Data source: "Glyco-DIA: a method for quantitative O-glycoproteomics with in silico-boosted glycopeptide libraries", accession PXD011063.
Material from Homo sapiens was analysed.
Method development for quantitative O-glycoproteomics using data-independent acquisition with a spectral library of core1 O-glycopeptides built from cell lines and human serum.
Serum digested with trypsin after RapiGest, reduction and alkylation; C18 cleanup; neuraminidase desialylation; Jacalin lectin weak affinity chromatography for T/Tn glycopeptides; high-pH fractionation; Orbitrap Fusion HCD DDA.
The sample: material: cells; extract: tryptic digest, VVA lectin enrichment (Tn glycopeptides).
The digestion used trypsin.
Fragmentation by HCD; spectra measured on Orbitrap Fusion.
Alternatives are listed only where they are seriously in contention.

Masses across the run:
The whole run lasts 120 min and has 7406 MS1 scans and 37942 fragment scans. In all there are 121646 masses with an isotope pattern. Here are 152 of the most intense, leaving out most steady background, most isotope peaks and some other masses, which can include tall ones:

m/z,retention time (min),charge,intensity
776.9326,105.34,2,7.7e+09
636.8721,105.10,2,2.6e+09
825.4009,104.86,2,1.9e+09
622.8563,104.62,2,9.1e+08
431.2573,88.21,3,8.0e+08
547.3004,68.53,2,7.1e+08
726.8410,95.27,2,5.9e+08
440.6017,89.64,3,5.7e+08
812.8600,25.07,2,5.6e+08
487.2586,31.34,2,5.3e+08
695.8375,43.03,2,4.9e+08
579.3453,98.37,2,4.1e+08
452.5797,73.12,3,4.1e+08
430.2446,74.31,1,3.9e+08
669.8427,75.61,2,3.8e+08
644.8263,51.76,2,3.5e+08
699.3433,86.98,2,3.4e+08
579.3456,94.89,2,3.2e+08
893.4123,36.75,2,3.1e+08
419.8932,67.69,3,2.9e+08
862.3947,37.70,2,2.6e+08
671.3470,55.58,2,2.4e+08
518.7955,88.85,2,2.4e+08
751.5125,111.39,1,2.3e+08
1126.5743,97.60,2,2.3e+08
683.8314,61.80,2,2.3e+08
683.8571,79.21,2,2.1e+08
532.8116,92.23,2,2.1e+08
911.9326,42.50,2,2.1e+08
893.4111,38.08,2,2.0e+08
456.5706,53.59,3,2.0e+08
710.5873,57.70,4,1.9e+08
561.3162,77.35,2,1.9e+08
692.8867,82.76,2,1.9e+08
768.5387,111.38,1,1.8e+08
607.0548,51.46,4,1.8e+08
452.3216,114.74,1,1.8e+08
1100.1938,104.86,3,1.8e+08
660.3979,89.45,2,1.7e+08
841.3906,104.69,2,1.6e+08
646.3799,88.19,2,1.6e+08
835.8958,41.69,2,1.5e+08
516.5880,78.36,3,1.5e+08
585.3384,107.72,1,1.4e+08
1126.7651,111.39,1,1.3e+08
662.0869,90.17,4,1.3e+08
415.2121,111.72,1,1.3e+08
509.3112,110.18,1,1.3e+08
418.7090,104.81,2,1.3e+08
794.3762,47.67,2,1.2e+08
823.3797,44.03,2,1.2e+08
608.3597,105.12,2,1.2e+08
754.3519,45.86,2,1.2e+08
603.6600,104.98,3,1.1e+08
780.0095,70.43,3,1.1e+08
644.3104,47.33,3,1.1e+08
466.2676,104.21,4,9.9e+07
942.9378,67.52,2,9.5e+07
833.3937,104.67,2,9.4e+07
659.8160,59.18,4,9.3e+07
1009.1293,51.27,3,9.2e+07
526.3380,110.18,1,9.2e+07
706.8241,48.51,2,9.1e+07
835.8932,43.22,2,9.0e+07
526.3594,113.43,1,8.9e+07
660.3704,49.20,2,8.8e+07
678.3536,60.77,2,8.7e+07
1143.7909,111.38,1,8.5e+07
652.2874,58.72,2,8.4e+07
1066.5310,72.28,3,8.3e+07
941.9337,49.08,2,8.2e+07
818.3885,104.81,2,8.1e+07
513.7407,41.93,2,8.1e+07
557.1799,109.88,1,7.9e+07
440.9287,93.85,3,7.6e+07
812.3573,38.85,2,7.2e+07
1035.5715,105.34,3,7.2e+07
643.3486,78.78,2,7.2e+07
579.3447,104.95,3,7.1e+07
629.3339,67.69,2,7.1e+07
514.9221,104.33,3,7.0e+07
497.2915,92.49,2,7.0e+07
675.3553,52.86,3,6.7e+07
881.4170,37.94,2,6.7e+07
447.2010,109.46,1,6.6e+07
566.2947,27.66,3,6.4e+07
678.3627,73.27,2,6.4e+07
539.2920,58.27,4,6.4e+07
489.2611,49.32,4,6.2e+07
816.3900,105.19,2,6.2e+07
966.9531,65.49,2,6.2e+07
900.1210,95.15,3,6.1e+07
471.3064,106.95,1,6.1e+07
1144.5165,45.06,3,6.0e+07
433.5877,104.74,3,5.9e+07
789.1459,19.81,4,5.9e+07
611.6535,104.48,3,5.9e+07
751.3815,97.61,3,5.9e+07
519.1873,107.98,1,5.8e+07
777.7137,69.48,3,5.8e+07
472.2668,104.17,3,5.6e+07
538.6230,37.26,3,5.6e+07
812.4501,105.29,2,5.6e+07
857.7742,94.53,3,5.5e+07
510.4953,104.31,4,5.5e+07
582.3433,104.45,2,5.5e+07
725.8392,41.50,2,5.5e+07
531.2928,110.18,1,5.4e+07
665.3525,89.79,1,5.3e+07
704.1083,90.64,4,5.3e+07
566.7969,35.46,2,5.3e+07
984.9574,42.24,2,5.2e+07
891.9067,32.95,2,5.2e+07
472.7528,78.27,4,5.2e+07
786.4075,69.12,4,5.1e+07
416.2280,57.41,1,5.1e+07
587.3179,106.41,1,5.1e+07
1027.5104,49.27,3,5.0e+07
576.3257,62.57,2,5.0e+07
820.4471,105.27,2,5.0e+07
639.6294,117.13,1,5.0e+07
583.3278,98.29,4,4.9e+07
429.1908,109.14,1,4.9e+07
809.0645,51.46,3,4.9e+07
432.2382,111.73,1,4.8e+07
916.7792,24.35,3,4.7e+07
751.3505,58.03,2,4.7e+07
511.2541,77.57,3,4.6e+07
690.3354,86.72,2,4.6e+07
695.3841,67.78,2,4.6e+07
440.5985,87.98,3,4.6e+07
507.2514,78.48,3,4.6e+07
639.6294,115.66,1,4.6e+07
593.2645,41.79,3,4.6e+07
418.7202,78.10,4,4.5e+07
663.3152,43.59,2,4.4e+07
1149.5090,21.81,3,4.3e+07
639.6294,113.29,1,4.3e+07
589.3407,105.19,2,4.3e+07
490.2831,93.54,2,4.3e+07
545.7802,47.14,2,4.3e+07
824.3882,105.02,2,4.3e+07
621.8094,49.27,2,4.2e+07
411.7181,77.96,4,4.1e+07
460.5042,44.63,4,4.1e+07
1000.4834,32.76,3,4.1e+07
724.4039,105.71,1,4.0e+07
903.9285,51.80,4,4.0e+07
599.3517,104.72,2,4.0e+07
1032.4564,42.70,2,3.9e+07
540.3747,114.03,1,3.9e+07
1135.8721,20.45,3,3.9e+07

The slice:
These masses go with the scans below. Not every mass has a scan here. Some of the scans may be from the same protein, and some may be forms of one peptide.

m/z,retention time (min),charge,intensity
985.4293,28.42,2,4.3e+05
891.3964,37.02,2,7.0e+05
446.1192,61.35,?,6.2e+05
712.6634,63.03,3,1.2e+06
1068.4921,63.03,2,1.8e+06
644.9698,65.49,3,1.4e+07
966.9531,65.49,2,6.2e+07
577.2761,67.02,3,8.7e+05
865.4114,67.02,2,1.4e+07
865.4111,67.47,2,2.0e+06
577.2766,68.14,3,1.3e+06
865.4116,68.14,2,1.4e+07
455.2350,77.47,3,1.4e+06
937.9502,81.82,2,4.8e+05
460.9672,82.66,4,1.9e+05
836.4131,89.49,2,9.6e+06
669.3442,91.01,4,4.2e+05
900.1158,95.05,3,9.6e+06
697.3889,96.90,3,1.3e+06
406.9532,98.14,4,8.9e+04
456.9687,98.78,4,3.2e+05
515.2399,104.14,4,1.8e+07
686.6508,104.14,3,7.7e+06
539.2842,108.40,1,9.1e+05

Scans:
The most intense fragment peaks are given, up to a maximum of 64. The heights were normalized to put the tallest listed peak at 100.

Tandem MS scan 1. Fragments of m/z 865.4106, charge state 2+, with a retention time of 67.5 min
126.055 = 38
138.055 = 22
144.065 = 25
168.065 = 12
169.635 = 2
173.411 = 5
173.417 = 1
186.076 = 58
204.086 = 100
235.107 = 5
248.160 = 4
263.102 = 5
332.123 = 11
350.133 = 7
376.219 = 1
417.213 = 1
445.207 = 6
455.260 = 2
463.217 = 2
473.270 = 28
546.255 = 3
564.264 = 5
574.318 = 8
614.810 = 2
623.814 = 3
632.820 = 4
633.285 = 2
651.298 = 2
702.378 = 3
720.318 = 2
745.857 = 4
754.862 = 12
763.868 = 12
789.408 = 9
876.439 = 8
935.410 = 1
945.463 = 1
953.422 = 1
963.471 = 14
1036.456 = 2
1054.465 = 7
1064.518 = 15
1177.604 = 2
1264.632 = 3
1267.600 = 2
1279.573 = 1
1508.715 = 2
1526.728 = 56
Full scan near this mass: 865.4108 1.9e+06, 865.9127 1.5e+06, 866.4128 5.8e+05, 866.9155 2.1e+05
Peak assignments: HexNAc fragment 138.055, HexNAc fragment 144.065, HexNAc-2H2O 168.065, HexNAc-H2O 186.076, HexNAc 204.086, a2+ 235.107, y2+ 248.160, b2+ 263.102, b3-H2O+ 332.123, b3+ 350.133, y4+ 376.219, b4-H2O+ 445.207, y5-H2O+ 455.260, b4+ 463.217, y5+ 473.270, b5-H2O+ 546.255, b5+ 564.264, y6+ 574.318, y13-H2O++ 623.814, y13++ 632.820, b6-H2O+ 633.285, b6+ 651.298, y7+ 702.378, b7-H2O+ 720.318, Y0++ 763.868, y8+ 789.408, y9+ 876.439, b9-H2O+ 935.410, y10-H2O+ 945.463, b9+ 953.422, y10+ 963.471, b10-H2O+ 1036.456, b10+ 1054.465, y11+ 1064.518, y12+ 1177.604, y13+ 1264.632, b13+ 1279.573, Y0+ 1526.728
Rank 1: DFSLTSSSQTPGATK with O-linked sugar of composition HexNAc1 (+203.079 Da); the site is not settled
Conf.: 90%

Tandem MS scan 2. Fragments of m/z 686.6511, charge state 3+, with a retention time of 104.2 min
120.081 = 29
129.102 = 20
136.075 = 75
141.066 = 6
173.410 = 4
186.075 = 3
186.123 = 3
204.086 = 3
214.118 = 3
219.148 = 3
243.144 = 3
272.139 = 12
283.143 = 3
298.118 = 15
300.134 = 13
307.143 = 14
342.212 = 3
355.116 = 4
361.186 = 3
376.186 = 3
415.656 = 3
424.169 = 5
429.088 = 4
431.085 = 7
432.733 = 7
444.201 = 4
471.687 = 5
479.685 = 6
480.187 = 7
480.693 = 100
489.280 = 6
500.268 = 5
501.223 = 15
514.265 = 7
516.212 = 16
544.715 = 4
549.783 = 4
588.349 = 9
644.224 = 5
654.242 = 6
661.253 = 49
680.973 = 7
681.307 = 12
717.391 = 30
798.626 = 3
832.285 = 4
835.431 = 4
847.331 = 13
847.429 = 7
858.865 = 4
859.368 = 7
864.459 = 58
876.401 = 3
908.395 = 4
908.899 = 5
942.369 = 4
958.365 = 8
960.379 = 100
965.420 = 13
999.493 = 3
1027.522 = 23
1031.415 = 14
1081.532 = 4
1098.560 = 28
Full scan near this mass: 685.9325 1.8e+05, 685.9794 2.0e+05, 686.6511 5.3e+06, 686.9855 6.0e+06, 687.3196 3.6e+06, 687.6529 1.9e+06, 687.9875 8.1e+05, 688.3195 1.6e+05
Peak assignments: Imm-F 120.081, y1-H2O+ 129.102, Imm-Y 136.075, int. NV-CO 186.123, int. NV 214.118, b2+ 243.144, int. P[+15.9949]W-CO 272.139, int. P[+15.9949]W 300.134, y2+ 307.143, b3+ 342.212, int. C[+57.0215]GH 355.116, int. NVF 361.186, int. FVE 376.186, y6-NH3++ 415.656, y6++ 424.169, b7++ 432.733, y3+ 444.201, y7++ 480.693, b4+ 489.280, y4+ 501.223, b8++ 514.265, y8++ 516.212, b9++ 549.783, b5+ 588.349, y5-NH3+ 644.224, int. P[+15.9949]WC[+57.0215]GH 654.242, y5+ 661.253, precursor-NH3+++ 680.973, precursor-NH3+++ isotope 681.307, b6+ 717.391, y6+ 847.331, b7-NH3+ 847.429, y13++ 858.865, y13++ isotope 859.368, b7+ 864.459, b14++ 876.401, y14++ 908.395, y14++ isotope 908.899, y7+ 960.379, y15++ 965.420, b8+ 1027.522, y8+ 1031.415, b9-NH3+ 1081.532, b9+ 1098.560
Rank 1: KNVFVEFYAP[+15.9949]WC[+57.0215]GHC[+57.0215]K
Conf.: 90%

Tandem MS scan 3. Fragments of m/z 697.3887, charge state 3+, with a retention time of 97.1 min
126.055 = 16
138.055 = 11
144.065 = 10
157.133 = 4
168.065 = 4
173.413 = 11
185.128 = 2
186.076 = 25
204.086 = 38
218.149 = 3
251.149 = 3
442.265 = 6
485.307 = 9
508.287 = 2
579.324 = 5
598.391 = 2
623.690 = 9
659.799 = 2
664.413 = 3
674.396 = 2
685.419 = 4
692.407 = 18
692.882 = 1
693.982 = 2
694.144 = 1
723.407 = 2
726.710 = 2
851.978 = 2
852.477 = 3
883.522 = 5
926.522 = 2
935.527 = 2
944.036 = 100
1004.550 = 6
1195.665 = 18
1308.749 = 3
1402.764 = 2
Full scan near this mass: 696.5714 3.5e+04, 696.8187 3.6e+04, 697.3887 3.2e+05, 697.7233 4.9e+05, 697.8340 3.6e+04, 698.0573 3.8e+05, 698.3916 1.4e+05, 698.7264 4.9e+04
Peak assignments: HexNAc fragment 138.055, HexNAc fragment 144.065, a2+ 157.133, HexNAc-2H2O 168.065, b2+ 185.128, HexNAc-H2O 186.076, HexNAc 204.086, y2+ 218.149, int. LH 251.149, b5+ 442.265, y5+ 485.307, b6+ 579.324, y6+ 598.391, a7+ 664.413, b7-H2O+ 674.396, y7+ 685.419, b7+ 692.407, b14-H2O++ 692.882, y14++ 723.407, y17++ 851.978, y17++ isotope 852.477, y9+ 883.522, Y0++ 944.036, b10+ 1004.550, y12+ 1195.665, y13+ 1308.749, b14+ 1402.764
Rank 1: ALGSLHLPTNPTSLPAVAK + O-linked sugar of composition HexNAc1 (+203.079 Da) (site open)
Conf.: 90%

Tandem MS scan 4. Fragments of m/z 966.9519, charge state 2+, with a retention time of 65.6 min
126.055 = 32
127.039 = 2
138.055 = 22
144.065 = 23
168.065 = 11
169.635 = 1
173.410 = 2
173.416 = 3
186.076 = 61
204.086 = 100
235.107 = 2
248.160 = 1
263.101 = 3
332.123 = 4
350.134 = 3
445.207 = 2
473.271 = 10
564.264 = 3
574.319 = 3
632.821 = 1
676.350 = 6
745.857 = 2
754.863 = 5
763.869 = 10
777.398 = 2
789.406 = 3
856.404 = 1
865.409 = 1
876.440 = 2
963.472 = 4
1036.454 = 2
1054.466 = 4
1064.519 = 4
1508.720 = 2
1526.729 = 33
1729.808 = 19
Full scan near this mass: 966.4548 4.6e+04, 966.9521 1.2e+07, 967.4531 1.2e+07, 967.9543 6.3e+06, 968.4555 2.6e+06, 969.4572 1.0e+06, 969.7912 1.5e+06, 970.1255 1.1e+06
Peak assignments: HexNAc fragment 138.055, HexNAc fragment 144.065, HexNAc-2H2O 168.065, HexNAc-H2O 186.076, HexNAc 204.086, a2+ 235.107, y2+ 248.160, b2+ 263.101, b3-H2O+ 332.123, b3+ 350.134, b4-H2O+ 445.207, y5+ 473.271, b5+ 564.264, y6+ 574.319, y13++ 632.821, Y0++ 763.869, y8+ 789.406, Y1++ 865.409, y9+ 876.440, y10+ 963.472, b10-H2O+ 1036.454, b10+ 1054.466, y11+ 1064.519, Y0+ 1526.729, Y1+ 1729.808
Rank 1: DFSLTSSSQTPGATK, carrying O-linked sugar of composition HexNAc2 (+406.159 Da) at an undetermined site
Conf.: 90%

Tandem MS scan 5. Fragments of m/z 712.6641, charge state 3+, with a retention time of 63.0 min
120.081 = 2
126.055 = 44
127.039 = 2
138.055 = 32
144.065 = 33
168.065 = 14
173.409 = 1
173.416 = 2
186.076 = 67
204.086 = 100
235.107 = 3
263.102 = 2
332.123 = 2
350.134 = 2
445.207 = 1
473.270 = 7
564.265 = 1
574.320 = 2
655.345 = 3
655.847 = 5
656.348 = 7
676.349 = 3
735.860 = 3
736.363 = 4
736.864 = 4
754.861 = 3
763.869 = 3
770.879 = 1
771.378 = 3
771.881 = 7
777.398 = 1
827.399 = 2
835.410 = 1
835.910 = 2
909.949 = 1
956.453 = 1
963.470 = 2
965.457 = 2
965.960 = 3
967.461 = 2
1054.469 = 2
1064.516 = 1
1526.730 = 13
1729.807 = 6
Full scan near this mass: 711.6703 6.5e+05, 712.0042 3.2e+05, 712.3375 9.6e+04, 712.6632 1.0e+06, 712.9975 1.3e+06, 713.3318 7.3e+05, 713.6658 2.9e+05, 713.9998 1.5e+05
Peak assignments: Imm-F 120.081, HexNAc fragment 138.055, HexNAc fragment 144.065, HexNAc-2H2O 168.065, HexNAc-H2O 186.076, HexNAc 204.086, a2+ 235.107, b2+ 263.102, b3-H2O+ 332.123, b3+ 350.134, b4-H2O+ 445.207, y5+ 473.270, b5+ 564.265, y6+ 574.320, Y0++ 763.869, y10+ 963.470, b10+ 1054.469, y11+ 1064.516, Y0+ 1526.730, Y1+ 1729.807
Rank 1: DFSLTSSSQTPGATK and O-linked sugar of composition HexNAc3 (+609.238 Da), position not fixed by the fragments
Conf.: 90%

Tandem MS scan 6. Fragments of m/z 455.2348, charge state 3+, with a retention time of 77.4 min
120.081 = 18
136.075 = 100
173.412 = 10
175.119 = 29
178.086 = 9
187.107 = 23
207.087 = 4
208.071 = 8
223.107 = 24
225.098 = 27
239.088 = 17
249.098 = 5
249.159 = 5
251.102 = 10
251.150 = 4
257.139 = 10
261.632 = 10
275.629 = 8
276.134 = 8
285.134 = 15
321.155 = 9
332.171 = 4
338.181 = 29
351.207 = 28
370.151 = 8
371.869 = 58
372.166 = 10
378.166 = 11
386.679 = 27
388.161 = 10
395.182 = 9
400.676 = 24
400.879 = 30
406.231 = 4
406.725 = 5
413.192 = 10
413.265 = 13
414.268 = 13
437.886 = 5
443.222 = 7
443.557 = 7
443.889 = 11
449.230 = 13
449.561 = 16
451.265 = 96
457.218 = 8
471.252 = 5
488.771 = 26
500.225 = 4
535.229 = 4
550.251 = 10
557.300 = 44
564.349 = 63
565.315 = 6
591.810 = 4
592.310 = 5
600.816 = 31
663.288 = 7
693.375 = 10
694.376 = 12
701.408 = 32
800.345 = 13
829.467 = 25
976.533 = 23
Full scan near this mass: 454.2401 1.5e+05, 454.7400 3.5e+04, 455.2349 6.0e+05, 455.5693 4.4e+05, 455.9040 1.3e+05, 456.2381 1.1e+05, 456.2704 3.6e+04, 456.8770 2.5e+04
Peak assignments: Imm-F 120.081, Imm-Y 136.075, y1+ 175.119, int. SH-H2O 207.087, a2+ 223.107, int. SH 225.098, b2+ 251.102, int. HL 251.150, int. HF-CO 257.139, int. FQ 276.134, int. HF 285.134, y2-NH3+ 321.155, y2+ 338.181, y5++ 351.207, b3-H2O+ 370.151, y8+++ 371.869, int. SHF 372.166, b3+ 388.161, b6++ 400.676, y9+++ 400.879, y6-NH3++ 406.725, int. HFQ 413.192, precursor-H2O+++ 449.230, precursor-NH3+++ 449.561, y3+ 451.265, b7++ 457.218, y7++ 488.771, int. SHFQ 500.225, b4+ 535.229, int. HFQH 550.251, y8++ 557.300, y4+ 564.349, y9-H2O++ 591.810, y9-H2O++ isotope 592.310, y9++ 600.816, b5+ 663.288, y5+ 701.408, b6+ 800.345, y6+ 829.467, y7+ 976.533
Rank 1: YSHFQHLLYR
Conf.: 99%

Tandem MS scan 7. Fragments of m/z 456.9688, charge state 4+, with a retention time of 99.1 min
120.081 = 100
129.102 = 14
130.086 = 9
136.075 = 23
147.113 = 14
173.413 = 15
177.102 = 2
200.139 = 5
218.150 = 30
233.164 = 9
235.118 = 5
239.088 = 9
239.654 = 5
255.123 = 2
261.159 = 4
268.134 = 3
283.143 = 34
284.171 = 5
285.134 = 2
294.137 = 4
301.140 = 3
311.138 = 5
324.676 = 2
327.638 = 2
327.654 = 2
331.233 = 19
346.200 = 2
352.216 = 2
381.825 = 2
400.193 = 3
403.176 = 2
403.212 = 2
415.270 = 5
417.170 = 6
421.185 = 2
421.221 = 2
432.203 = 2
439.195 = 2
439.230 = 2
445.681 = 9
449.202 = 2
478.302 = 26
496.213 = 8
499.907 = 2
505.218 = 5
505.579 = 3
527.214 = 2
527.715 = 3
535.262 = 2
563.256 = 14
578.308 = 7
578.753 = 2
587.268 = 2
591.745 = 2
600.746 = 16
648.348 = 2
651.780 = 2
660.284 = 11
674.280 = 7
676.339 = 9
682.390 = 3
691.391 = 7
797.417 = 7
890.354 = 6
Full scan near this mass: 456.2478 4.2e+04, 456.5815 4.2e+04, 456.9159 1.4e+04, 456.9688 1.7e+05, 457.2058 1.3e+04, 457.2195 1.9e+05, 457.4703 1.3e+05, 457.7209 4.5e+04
Peak assignments: Imm-F 120.081, y1-H2O+ 129.102, y1-NH3+ 130.086, Imm-Y 136.075, y1+ 147.113, y2-H2O+ 200.139, y2+ 218.150, int. FI-CO 233.164, int. PH 235.118, y4++ 239.654, int. FI 261.159, a2+ 283.143, b2+ 311.138, y3+ 331.233, b9+++ 381.825, b7++ 449.202, y4+ 478.302, y13+++ 505.579, int. PHTHN 587.268, b10-H2O++ 591.745, b10++ 600.746, b11++ 674.280, y6+ 682.390, y7+ 797.417
Rank 1: FYPHTHNMDGFFIAK
Conf.: 99%
Further peaks fit a co-eluting peptide: DRQYLLFFHK, charge 3, m/z 456.25; its peaks: y2+ 284.171, b3+ 400.193, b4+ 563.256, y4+ 578.308, b5+ 676.339, y5+ 691.391

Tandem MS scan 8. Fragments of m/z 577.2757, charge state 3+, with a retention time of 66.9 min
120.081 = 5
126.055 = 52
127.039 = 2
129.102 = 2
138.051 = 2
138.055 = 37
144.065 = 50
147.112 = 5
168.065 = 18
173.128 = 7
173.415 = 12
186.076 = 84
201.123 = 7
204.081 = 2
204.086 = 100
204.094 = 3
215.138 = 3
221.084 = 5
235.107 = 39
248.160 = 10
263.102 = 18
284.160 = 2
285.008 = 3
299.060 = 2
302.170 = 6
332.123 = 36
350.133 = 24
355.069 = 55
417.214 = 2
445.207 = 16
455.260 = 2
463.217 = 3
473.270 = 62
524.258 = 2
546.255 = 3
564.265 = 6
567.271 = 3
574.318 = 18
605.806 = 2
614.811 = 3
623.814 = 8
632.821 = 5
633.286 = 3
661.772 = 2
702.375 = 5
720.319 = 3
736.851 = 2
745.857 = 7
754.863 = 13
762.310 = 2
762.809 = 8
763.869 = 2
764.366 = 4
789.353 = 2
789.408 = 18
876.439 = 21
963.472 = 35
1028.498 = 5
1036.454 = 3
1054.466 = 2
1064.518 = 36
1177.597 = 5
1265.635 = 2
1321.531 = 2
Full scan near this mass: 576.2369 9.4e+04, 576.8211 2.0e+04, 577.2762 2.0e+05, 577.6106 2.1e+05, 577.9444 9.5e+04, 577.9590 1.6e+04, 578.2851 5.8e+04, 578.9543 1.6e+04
Peak assignments: Imm-F 120.081, y1-H2O+ 129.102, HexNAc fragment 138.055, HexNAc fragment 144.065, y1+ 147.112, HexNAc-2H2O 168.065, int. SL-CO 173.128, HexNAc-H2O 186.076, int. SL 201.123, HexNAc 204.086, int. LT 215.138, a2+ 235.107, y2+ 248.160, b2+ 263.102, y3-NH3+ 302.170, b3-H2O+ 332.123, b3+ 350.133, b4-H2O+ 445.207, y5-H2O+ 455.260, b4+ 463.217, y5+ 473.270, b5-H2O+ 546.255, b5+ 564.265, y6+ 574.318, y13-H2O++ 623.814, y13++ 632.821, b6-H2O+ 633.286, y7+ 702.375, b7-H2O+ 720.319, Y0++ 763.869, Y0++ isotope 764.366, y8+ 789.408, y9+ 876.439, y10+ 963.472, b10-H2O+ 1036.454, b10+ 1054.466, y11+ 1064.518, y12+ 1177.597
Rank 1: DFSLTSSSQTPGATK + O-linked sugar of composition HexNAc1 (+203.079 Da) (site open)
Conf.: 90%

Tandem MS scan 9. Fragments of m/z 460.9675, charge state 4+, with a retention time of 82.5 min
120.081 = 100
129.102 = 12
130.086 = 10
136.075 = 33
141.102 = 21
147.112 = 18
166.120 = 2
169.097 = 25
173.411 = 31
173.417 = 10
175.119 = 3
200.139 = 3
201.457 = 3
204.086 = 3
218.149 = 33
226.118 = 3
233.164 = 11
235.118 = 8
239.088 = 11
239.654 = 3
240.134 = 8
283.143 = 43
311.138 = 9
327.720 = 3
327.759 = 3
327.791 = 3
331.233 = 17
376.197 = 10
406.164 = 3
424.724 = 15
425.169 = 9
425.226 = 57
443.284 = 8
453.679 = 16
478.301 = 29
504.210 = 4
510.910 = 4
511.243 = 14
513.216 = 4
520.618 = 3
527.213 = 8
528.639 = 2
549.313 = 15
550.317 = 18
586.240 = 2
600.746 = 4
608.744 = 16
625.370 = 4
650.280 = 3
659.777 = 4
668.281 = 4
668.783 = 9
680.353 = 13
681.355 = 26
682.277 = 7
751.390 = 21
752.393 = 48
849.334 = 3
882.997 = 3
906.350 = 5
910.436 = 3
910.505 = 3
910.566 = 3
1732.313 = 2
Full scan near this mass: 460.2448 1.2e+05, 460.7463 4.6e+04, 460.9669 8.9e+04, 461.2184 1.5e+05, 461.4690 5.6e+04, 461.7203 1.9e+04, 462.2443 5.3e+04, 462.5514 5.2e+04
Against scan 7, this peptide measures about 15.99 Da heavier. Shared peaks include that scan's b2+, y1+, y2+, y3+, y4+ and y4++. Shifted by that mass, divided by the ion's charge: scan 7's b10++ to 608.744, b11++ to 682.277, y13+++ to 510.910.
Peak assignments: Imm-F 120.081, y1-H2O+ 129.102, y1-NH3+ 130.086, Imm-Y 136.075, y1+ 147.112, y3++ 166.120, y2-H2O+ 200.139, y2+ 218.149, int. PH 235.118, y4++ 239.654, a2+ 283.143, b2+ 311.138, y3+ 331.233, b10+++ 406.164, y4+ 478.301, b12+++ 504.210, y13+++ 510.910, b10++ 608.744, y5+ 625.370, b11++ 682.277
Rank 1: FYPHTHNM[+15.9949]DGFFIAK
Conf.: 90%
Further peaks fit a co-eluting peptide: APAMFNIR, charge 2, m/z 460.24; its peaks: b2+ 169.097, y1+ 175.119, b3+ 240.134, y4+ 549.313, y5+ 680.353, y6+ 751.390

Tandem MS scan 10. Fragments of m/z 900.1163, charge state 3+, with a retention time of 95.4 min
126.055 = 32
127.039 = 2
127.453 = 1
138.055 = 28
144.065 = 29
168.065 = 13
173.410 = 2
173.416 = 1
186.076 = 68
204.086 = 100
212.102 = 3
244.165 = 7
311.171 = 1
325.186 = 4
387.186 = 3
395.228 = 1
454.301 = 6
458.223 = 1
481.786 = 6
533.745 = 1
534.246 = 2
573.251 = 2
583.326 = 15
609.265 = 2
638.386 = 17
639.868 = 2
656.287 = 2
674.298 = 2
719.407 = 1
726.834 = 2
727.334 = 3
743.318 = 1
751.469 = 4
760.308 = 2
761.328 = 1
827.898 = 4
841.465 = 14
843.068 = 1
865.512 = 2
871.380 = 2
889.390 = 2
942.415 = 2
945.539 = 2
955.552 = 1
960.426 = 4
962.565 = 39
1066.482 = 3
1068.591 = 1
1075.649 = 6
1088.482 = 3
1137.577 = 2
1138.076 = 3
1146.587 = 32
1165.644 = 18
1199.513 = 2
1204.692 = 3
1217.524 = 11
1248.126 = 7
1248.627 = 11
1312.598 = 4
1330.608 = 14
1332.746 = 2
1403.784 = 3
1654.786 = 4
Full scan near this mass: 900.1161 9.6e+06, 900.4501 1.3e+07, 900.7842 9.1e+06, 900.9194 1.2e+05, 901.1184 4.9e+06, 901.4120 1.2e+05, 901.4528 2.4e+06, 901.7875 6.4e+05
Peak assignments: HexNAc fragment 138.055, HexNAc fragment 144.065, HexNAc-2H2O 168.065, HexNAc-H2O 186.076, HexNAc 204.086, int. PN 212.102, y2+ 244.165, b4-H2O+ 311.171, int. LPN 325.186, int. GSIE 387.186, int. LPSP 395.228, y4+ 454.301, b5+ 458.223, y9++ 481.786, b6+ 573.251, y6+ 638.386, b7-H2O+ 656.287, b7+ 674.298, b8-H2O+ 743.318, y7+ 751.469, b8+ 761.328, y8+ 865.512, b9-H2O+ 871.380, b9+ 889.390, b10-H2O+ 942.415, y9-NH3+ 945.539, b10+ 960.426, y9+ 962.565, y10+ 1075.649, b11+ 1088.482, Y0++ 1146.587, b12-H2O+ 1199.513, y11+ 1204.692, b12+ 1217.524, Y1++ 1248.126, Y1++ isotope 1248.627, b13-H2O+ 1312.598, b13+ 1330.608, y12+ 1332.746, y13+ 1403.784, b16+ 1654.786
Rank 1: AGSIEDTSQAQELPNLPSPLPK with O-linked sugar of composition HexNAc2 (+406.159 Da); the site is not settled
Conf.: 90%

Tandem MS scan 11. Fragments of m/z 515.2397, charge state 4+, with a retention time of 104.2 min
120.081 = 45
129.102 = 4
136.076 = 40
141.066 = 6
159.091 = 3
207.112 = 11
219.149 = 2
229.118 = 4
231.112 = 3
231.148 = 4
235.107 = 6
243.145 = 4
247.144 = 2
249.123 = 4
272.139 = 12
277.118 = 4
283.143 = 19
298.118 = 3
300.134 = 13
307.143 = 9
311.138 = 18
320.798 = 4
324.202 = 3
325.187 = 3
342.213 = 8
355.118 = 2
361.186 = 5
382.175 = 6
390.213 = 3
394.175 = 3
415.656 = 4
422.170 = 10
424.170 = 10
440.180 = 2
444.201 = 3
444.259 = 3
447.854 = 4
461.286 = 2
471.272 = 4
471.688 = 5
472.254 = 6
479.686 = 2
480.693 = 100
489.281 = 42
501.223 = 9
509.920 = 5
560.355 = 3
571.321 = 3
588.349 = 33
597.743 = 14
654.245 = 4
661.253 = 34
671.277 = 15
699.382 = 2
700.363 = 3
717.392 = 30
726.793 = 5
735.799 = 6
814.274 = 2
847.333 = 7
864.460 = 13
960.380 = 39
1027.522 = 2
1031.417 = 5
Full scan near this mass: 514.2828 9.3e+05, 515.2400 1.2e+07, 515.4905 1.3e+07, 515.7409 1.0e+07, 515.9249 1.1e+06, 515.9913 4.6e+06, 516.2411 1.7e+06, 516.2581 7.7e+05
Same neutral mass as scan 2, in a different charge state and at about the same time. The peaks in common include scan 2's y3+, y4+, y5+, y6+, y6++, y7+, y7++ and y8+.
Peak assignments: Imm-F 120.081, y1-H2O+ 129.102, Imm-Y 136.076, Imm-W 159.091, int. YA-CO 207.112, int. VF-CO 219.149, int. VE 229.118, int. YA 235.107, b2+ 243.145, int. VF 247.144, int. EF-CO 249.123, int. P[+15.9949]W-CO 272.139, int. EF 277.118, int. FY-CO 283.143, int. P[+15.9949]W 300.134, y2+ 307.143, int. FY 311.138, y7+++ 320.798, b3-H2O+ 324.202, b3-NH3+ 325.187, b3+ 342.213, int. C[+57.0215]GH 355.118, int. NVF 361.186, int. FYA 382.175, y6-NH3++ 415.656, int. EFY-H2O 422.170, y6++ 424.170, int. EFY 440.180, y3+ 444.201, y10+++ 447.854, a4+ 461.286, b4-H2O+ 471.272, b4-NH3+ 472.254, y7++ 480.693, b4+ 489.281, y4+ 501.223, a5+ 560.355, b5-NH3+ 571.321, b5+ 588.349, y9++ 597.743, int. P[+15.9949]WC[+57.0215]GH 654.245, y5+ 661.253, y10++ 671.277, b6-H2O+ 699.382, b6-NH3+ 700.363, b6+ 717.392, y11-H2O++ 726.793, y11++ 735.799, int. P[+15.9949]WC[+57.0215]GHC[+57.0215] 814.274, y6+ 847.333, b7+ 864.460, y7+ 960.380, b8+ 1027.522, y8+ 1031.417
Rank 1: KNVFVEFYAP[+15.9949]WC[+57.0215]GHC[+57.0215]K
Conf.: 90%

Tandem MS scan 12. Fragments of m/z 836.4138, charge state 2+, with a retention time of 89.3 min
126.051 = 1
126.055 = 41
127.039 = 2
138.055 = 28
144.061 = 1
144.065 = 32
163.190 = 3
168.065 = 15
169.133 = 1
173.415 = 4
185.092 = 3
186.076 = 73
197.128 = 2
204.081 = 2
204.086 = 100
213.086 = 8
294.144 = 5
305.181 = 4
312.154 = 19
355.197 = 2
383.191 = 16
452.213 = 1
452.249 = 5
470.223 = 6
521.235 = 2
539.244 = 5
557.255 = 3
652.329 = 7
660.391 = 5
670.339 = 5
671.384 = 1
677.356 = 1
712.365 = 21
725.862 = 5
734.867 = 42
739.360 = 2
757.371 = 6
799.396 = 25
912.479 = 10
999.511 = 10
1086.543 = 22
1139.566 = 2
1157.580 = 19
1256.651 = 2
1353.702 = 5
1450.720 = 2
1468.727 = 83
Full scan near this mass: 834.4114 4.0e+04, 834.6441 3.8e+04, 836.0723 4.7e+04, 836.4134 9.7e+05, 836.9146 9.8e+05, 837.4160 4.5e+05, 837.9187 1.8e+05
Peak assignments: HexNAc fragment 138.055, HexNAc fragment 144.065, HexNAc-2H2O 168.065, int. PV-CO 169.133, a2+ 185.092, HexNAc-H2O 186.076, int. PV 197.128, HexNAc 204.086, b2+ 213.086, b3-H2O+ 294.144, y3+ 305.181, b3+ 312.154, a4+ 355.197, b4+ 383.191, b5-H2O+ 452.213, y4+ 452.249, b5+ 470.223, b6-H2O+ 539.244, b6+ 557.255, b7-H2O+ 652.329, b7+ 670.339, y13++ 677.356, y6+ 712.365, Y0++ 734.867, b8-H2O+ 739.360, b8+ 757.371, y7+ 799.396, y8+ 912.479, y9+ 999.511, y10+ 1086.543, y11-H2O+ 1139.566, y11+ 1157.580, y12+ 1256.651, y13+ 1353.702, Y0+ 1468.727
Rank 1: DPVASSLSPYFGTK plus O-linked sugar of composition HexNAc1 (+203.079 Da), site not determined
Conf.: 90%

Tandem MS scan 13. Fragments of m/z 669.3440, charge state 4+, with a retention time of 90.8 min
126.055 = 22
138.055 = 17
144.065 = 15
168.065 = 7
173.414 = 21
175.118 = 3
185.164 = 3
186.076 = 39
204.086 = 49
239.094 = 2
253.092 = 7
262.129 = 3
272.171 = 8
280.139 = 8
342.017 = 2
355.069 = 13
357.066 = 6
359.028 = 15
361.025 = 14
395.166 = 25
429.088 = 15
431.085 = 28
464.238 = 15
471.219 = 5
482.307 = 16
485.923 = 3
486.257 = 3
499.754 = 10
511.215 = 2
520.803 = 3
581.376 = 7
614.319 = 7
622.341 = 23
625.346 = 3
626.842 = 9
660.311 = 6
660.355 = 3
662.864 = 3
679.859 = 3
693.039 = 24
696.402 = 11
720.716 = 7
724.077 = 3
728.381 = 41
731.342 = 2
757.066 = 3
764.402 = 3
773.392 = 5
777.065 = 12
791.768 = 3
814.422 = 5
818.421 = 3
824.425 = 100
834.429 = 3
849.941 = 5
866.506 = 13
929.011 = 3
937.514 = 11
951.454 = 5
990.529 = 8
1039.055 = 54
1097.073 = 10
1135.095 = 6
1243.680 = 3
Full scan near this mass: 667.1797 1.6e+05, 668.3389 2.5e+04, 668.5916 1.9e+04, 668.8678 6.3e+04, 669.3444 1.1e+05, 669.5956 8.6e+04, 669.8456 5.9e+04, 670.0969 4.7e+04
Peak assignments: -
Rank 1: unassigned

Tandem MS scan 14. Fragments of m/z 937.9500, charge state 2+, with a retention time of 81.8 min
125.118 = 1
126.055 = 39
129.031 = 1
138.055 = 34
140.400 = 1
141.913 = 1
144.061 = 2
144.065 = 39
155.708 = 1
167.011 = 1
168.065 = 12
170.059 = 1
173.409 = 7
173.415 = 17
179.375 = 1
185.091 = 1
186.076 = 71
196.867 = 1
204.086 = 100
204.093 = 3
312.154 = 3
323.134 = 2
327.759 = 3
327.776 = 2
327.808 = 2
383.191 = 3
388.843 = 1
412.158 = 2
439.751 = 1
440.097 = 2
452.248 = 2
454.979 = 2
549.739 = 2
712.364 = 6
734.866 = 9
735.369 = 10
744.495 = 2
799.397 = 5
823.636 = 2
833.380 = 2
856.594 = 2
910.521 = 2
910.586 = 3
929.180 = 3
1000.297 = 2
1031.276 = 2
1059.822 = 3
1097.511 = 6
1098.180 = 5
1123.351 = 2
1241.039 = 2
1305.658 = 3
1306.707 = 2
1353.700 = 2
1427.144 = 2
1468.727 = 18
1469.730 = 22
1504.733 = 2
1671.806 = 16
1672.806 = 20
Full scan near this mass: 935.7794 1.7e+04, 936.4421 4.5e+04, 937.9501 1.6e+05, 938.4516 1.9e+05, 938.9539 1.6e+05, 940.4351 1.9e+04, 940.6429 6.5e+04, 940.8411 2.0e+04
Peak assignments: HexNAc fragment 138.055, HexNAc fragment 144.065, HexNAc-2H2O 168.065, a2+ 185.091, HexNAc-H2O 186.076, HexNAc 204.086, b3+ 312.154, b4+ 383.191, y4+ 452.248, y6+ 712.364, Y0++ 734.866, Y0++ isotope 735.369, y7+ 799.397, y13+ 1353.700, Y0+ 1468.727, Y0+ isotope 1469.730, Y1+ 1671.806, Y1+ isotope 1672.806
Rank 1: DPVASSLSPYFGTK plus O-linked sugar of composition HexNAc2 (+406.159 Da), site not determined
Conf.: 90%

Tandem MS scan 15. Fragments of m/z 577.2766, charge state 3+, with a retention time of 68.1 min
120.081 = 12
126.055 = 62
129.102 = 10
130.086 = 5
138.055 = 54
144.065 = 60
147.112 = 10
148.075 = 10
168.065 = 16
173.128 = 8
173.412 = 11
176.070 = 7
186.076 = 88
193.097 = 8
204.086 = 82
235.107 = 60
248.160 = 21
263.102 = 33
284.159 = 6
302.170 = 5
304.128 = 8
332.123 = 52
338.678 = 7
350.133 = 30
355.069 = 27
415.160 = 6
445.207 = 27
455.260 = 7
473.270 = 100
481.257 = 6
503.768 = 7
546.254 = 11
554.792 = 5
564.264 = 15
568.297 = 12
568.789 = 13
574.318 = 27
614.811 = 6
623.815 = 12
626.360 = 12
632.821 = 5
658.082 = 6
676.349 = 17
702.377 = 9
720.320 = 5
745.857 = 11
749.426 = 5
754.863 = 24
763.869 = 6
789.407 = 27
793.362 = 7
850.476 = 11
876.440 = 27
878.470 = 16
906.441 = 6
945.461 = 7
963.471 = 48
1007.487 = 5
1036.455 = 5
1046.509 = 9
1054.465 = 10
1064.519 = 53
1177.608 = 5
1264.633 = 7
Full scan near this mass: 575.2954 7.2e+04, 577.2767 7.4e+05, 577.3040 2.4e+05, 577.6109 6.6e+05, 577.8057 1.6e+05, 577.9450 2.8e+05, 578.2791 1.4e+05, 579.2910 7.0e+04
Peak assignments: Imm-F 120.081, y1-H2O+ 129.102, y1-NH3+ 130.086, HexNAc fragment 138.055, HexNAc fragment 144.065, y1+ 147.112, HexNAc-2H2O 168.065, HexNAc-H2O 186.076, HexNAc 204.086, a2+ 235.107, y2+ 248.160, b2+ 263.102, y3-NH3+ 302.170, b3-H2O+ 332.123, b3+ 350.133, b4-H2O+ 445.207, y5-H2O+ 455.260, y5+ 473.270, b5-H2O+ 546.254, b5+ 564.264, y6+ 574.318, y13-H2O++ 623.815, y13++ 632.821, y7+ 702.377, b7-H2O+ 720.320, Y0++ 763.869, y8+ 789.407, y9+ 876.440, y10-H2O+ 945.461, y10+ 963.471, b10-H2O+ 1036.455, y11-H2O+ 1046.509, b10+ 1054.465, y11+ 1064.519, y12+ 1177.608, y13+ 1264.633
Rank 1: DFSLTSSSQTPGATK + O-linked sugar of composition HexNAc1 (+203.079 Da) (site open)
Conf.: 90%

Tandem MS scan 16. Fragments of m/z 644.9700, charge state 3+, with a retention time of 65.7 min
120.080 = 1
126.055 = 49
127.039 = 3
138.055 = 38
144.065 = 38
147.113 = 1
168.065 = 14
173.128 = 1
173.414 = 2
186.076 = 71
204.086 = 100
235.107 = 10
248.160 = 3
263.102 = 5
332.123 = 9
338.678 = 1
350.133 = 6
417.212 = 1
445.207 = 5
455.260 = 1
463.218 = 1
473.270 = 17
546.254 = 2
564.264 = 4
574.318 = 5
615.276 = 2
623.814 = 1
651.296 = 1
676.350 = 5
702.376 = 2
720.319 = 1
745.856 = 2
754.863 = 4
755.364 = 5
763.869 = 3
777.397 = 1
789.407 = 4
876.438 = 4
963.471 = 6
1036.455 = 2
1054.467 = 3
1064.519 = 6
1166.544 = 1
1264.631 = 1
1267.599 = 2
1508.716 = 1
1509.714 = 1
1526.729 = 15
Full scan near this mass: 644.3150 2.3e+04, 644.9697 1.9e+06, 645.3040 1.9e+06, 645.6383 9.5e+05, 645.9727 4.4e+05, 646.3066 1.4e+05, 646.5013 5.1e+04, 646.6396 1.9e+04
Peak assignments: Imm-F 120.080, HexNAc fragment 138.055, HexNAc fragment 144.065, y1+ 147.113, HexNAc-2H2O 168.065, HexNAc-H2O 186.076, HexNAc 204.086, a2+ 235.107, y2+ 248.160, b2+ 263.102, b3-H2O+ 332.123, b3+ 350.133, b4-H2O+ 445.207, y5-H2O+ 455.260, b4+ 463.218, y5+ 473.270, b5-H2O+ 546.254, b5+ 564.264, y6+ 574.318, y13-H2O++ 623.814, b6+ 651.296, y7+ 702.376, b7-H2O+ 720.319, Y0++ 763.869, y8+ 789.407, y9+ 876.438, y10+ 963.471, b10-H2O+ 1036.455, b10+ 1054.467, y11+ 1064.519, y13+ 1264.631, Y0+ 1526.729
Rank 1: DFSLTSSSQTPGATK with O-linked sugar of composition HexNAc2 (+406.159 Da); the site is not settled
Conf.: 90%

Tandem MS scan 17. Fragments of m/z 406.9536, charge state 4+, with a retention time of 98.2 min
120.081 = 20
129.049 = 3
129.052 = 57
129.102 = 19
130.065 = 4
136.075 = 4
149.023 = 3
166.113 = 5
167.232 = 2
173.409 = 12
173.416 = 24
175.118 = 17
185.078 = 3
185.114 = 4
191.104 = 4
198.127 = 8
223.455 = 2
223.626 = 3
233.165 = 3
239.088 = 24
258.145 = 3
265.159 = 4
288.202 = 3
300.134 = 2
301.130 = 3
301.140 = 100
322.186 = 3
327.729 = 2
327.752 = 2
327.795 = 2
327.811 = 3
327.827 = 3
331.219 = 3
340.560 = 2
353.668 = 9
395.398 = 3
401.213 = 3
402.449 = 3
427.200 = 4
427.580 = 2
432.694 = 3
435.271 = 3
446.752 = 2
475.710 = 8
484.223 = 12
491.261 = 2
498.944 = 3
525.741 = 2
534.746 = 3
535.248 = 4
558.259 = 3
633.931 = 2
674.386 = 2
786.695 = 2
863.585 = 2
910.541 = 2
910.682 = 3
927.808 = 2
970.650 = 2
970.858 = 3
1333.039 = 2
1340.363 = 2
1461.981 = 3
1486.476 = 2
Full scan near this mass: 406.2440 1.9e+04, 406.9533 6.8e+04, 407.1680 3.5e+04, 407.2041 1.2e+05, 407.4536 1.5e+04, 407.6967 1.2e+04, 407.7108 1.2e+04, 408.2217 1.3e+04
Peak assignments: Imm-F 120.081, y2++ 166.113, y1+ 175.118, y3++ 223.626, b2+ 258.145, y2+ 331.219, y5++ 353.668, precursor-H2O++++ 402.449, y6++ 427.200, y7-NH3++ 475.710, y7++ 484.223, y8-H2O++ 525.741, y8++ 534.746, y8++ isotope 535.248, y4-NH3+ 558.259
Rank 1: KEWLTNFMEDRR
Conf.: 99%

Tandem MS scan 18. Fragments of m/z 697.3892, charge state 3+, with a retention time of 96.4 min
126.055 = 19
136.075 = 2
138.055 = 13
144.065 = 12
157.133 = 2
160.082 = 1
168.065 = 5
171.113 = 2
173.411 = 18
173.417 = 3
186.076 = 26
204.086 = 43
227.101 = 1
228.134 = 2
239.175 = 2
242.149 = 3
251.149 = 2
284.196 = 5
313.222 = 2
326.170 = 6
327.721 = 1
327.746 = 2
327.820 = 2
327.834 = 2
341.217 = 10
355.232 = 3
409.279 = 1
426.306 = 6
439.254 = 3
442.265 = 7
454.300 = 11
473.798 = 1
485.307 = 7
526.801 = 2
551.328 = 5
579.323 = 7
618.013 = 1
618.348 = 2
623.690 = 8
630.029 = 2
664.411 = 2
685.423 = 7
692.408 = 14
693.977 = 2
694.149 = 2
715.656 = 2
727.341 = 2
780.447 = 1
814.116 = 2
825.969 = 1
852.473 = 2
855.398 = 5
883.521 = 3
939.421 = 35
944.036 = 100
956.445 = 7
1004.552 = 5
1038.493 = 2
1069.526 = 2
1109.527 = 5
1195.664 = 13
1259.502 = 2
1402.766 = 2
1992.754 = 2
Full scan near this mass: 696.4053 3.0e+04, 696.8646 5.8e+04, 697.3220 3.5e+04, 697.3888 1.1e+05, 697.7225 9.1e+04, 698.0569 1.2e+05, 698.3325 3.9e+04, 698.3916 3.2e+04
Peak assignments: -
Rank 1: none found

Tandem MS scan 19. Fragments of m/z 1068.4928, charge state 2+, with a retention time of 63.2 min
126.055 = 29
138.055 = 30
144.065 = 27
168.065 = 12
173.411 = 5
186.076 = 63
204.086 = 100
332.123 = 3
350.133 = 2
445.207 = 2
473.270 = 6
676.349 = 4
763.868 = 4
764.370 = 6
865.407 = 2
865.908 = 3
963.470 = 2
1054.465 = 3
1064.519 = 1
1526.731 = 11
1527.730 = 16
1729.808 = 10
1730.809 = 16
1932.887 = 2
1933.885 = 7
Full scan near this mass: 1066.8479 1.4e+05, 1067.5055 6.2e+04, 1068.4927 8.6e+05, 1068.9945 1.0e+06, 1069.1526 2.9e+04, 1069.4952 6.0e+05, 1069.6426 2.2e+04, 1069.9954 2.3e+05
Peak assignments: -
Rank 1: unassigned

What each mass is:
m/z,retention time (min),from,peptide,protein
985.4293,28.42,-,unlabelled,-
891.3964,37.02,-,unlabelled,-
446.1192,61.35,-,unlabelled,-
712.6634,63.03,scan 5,"DFSLTSSSQTPGATK and O-linked sugar of composition HexNAc3 (+609.238 Da), position not fixed by the fragments",PODXL2
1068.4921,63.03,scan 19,unlabelled,-
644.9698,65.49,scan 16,DFSLTSSSQTPGATK + O-linked sugar of composition HexNAc2 (+406.159 Da) (site open),PODXL2
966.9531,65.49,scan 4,DFSLTSSSQTPGATK + O-linked sugar of composition HexNAc2 (+406.159 Da) (site open),PODXL2
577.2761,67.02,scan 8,DFSLTSSSQTPGATK + O-linked sugar of composition HexNAc1 (+203.079 Da) (site open),PODXL2
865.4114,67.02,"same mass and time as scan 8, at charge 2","DFSLTSSSQTPGATK, carrying O-linked sugar of composition HexNAc1 (+203.079 Da) at an undetermined site",PODXL2
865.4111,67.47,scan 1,DFSLTSSSQTPGATK + O-linked sugar of composition HexNAc1 (+203.079 Da) (site open),PODXL2
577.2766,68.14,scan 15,DFSLTSSSQTPGATK with O-linked sugar of composition HexNAc1 (+203.079 Da) (unlocalised),PODXL2
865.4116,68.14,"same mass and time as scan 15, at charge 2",DFSLTSSSQTPGATK with O-linked sugar of composition HexNAc1 (+203.079 Da) (unlocalised),PODXL2
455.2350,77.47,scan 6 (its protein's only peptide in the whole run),YSHFQHLLYR,HPS3 (rests on one peptide)
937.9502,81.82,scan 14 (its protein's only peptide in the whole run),DPVASSLSPYFGTK + O-linked sugar of composition HexNAc2 (+406.159 Da) (site open),MINPP1 (rests on one peptide)
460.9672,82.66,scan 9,FYPHTHNM[+15.9949]DGFFIAK,NOP2
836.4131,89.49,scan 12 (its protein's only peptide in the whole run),DPVASSLSPYFGTK + O-linked sugar of composition HexNAc1 (+203.079 Da) (site open),MINPP1 (rests on one peptide)
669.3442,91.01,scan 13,unlabelled,-
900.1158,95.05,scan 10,AGSIEDTSQAQELPNLPSPLPK + O-linked sugar of composition HexNAc2 (+406.159 Da) (site open),PODXL2
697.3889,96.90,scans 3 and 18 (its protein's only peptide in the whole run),"ALGSLHLPTNPTSLPAVAK and O-linked sugar of composition HexNAc1 (+203.079 Da), position not fixed by the fragments",PRCP (rests on one peptide)
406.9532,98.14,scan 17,KEWLTNFMEDRR,TOP2A (or a close relative)
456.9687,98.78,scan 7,FYPHTHNMDGFFIAK,NOP2
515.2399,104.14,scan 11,KNVFVEFYAP[+15.9949]WC[+57.0215]GHC[+57.0215]K,P4HB
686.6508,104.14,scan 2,KNVFVEFYAP[+15.9949]WC[+57.0215]GHC[+57.0215]K,P4HB
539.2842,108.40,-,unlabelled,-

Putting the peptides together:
- Scans 1, 4, 5, 8, 10, 15 and 16: 2 peptides of Podocalyxin-like protein 2 (PODXL2, Q9NZ53). These scans cover residues 127-148 and 205-219 of its 605 residues.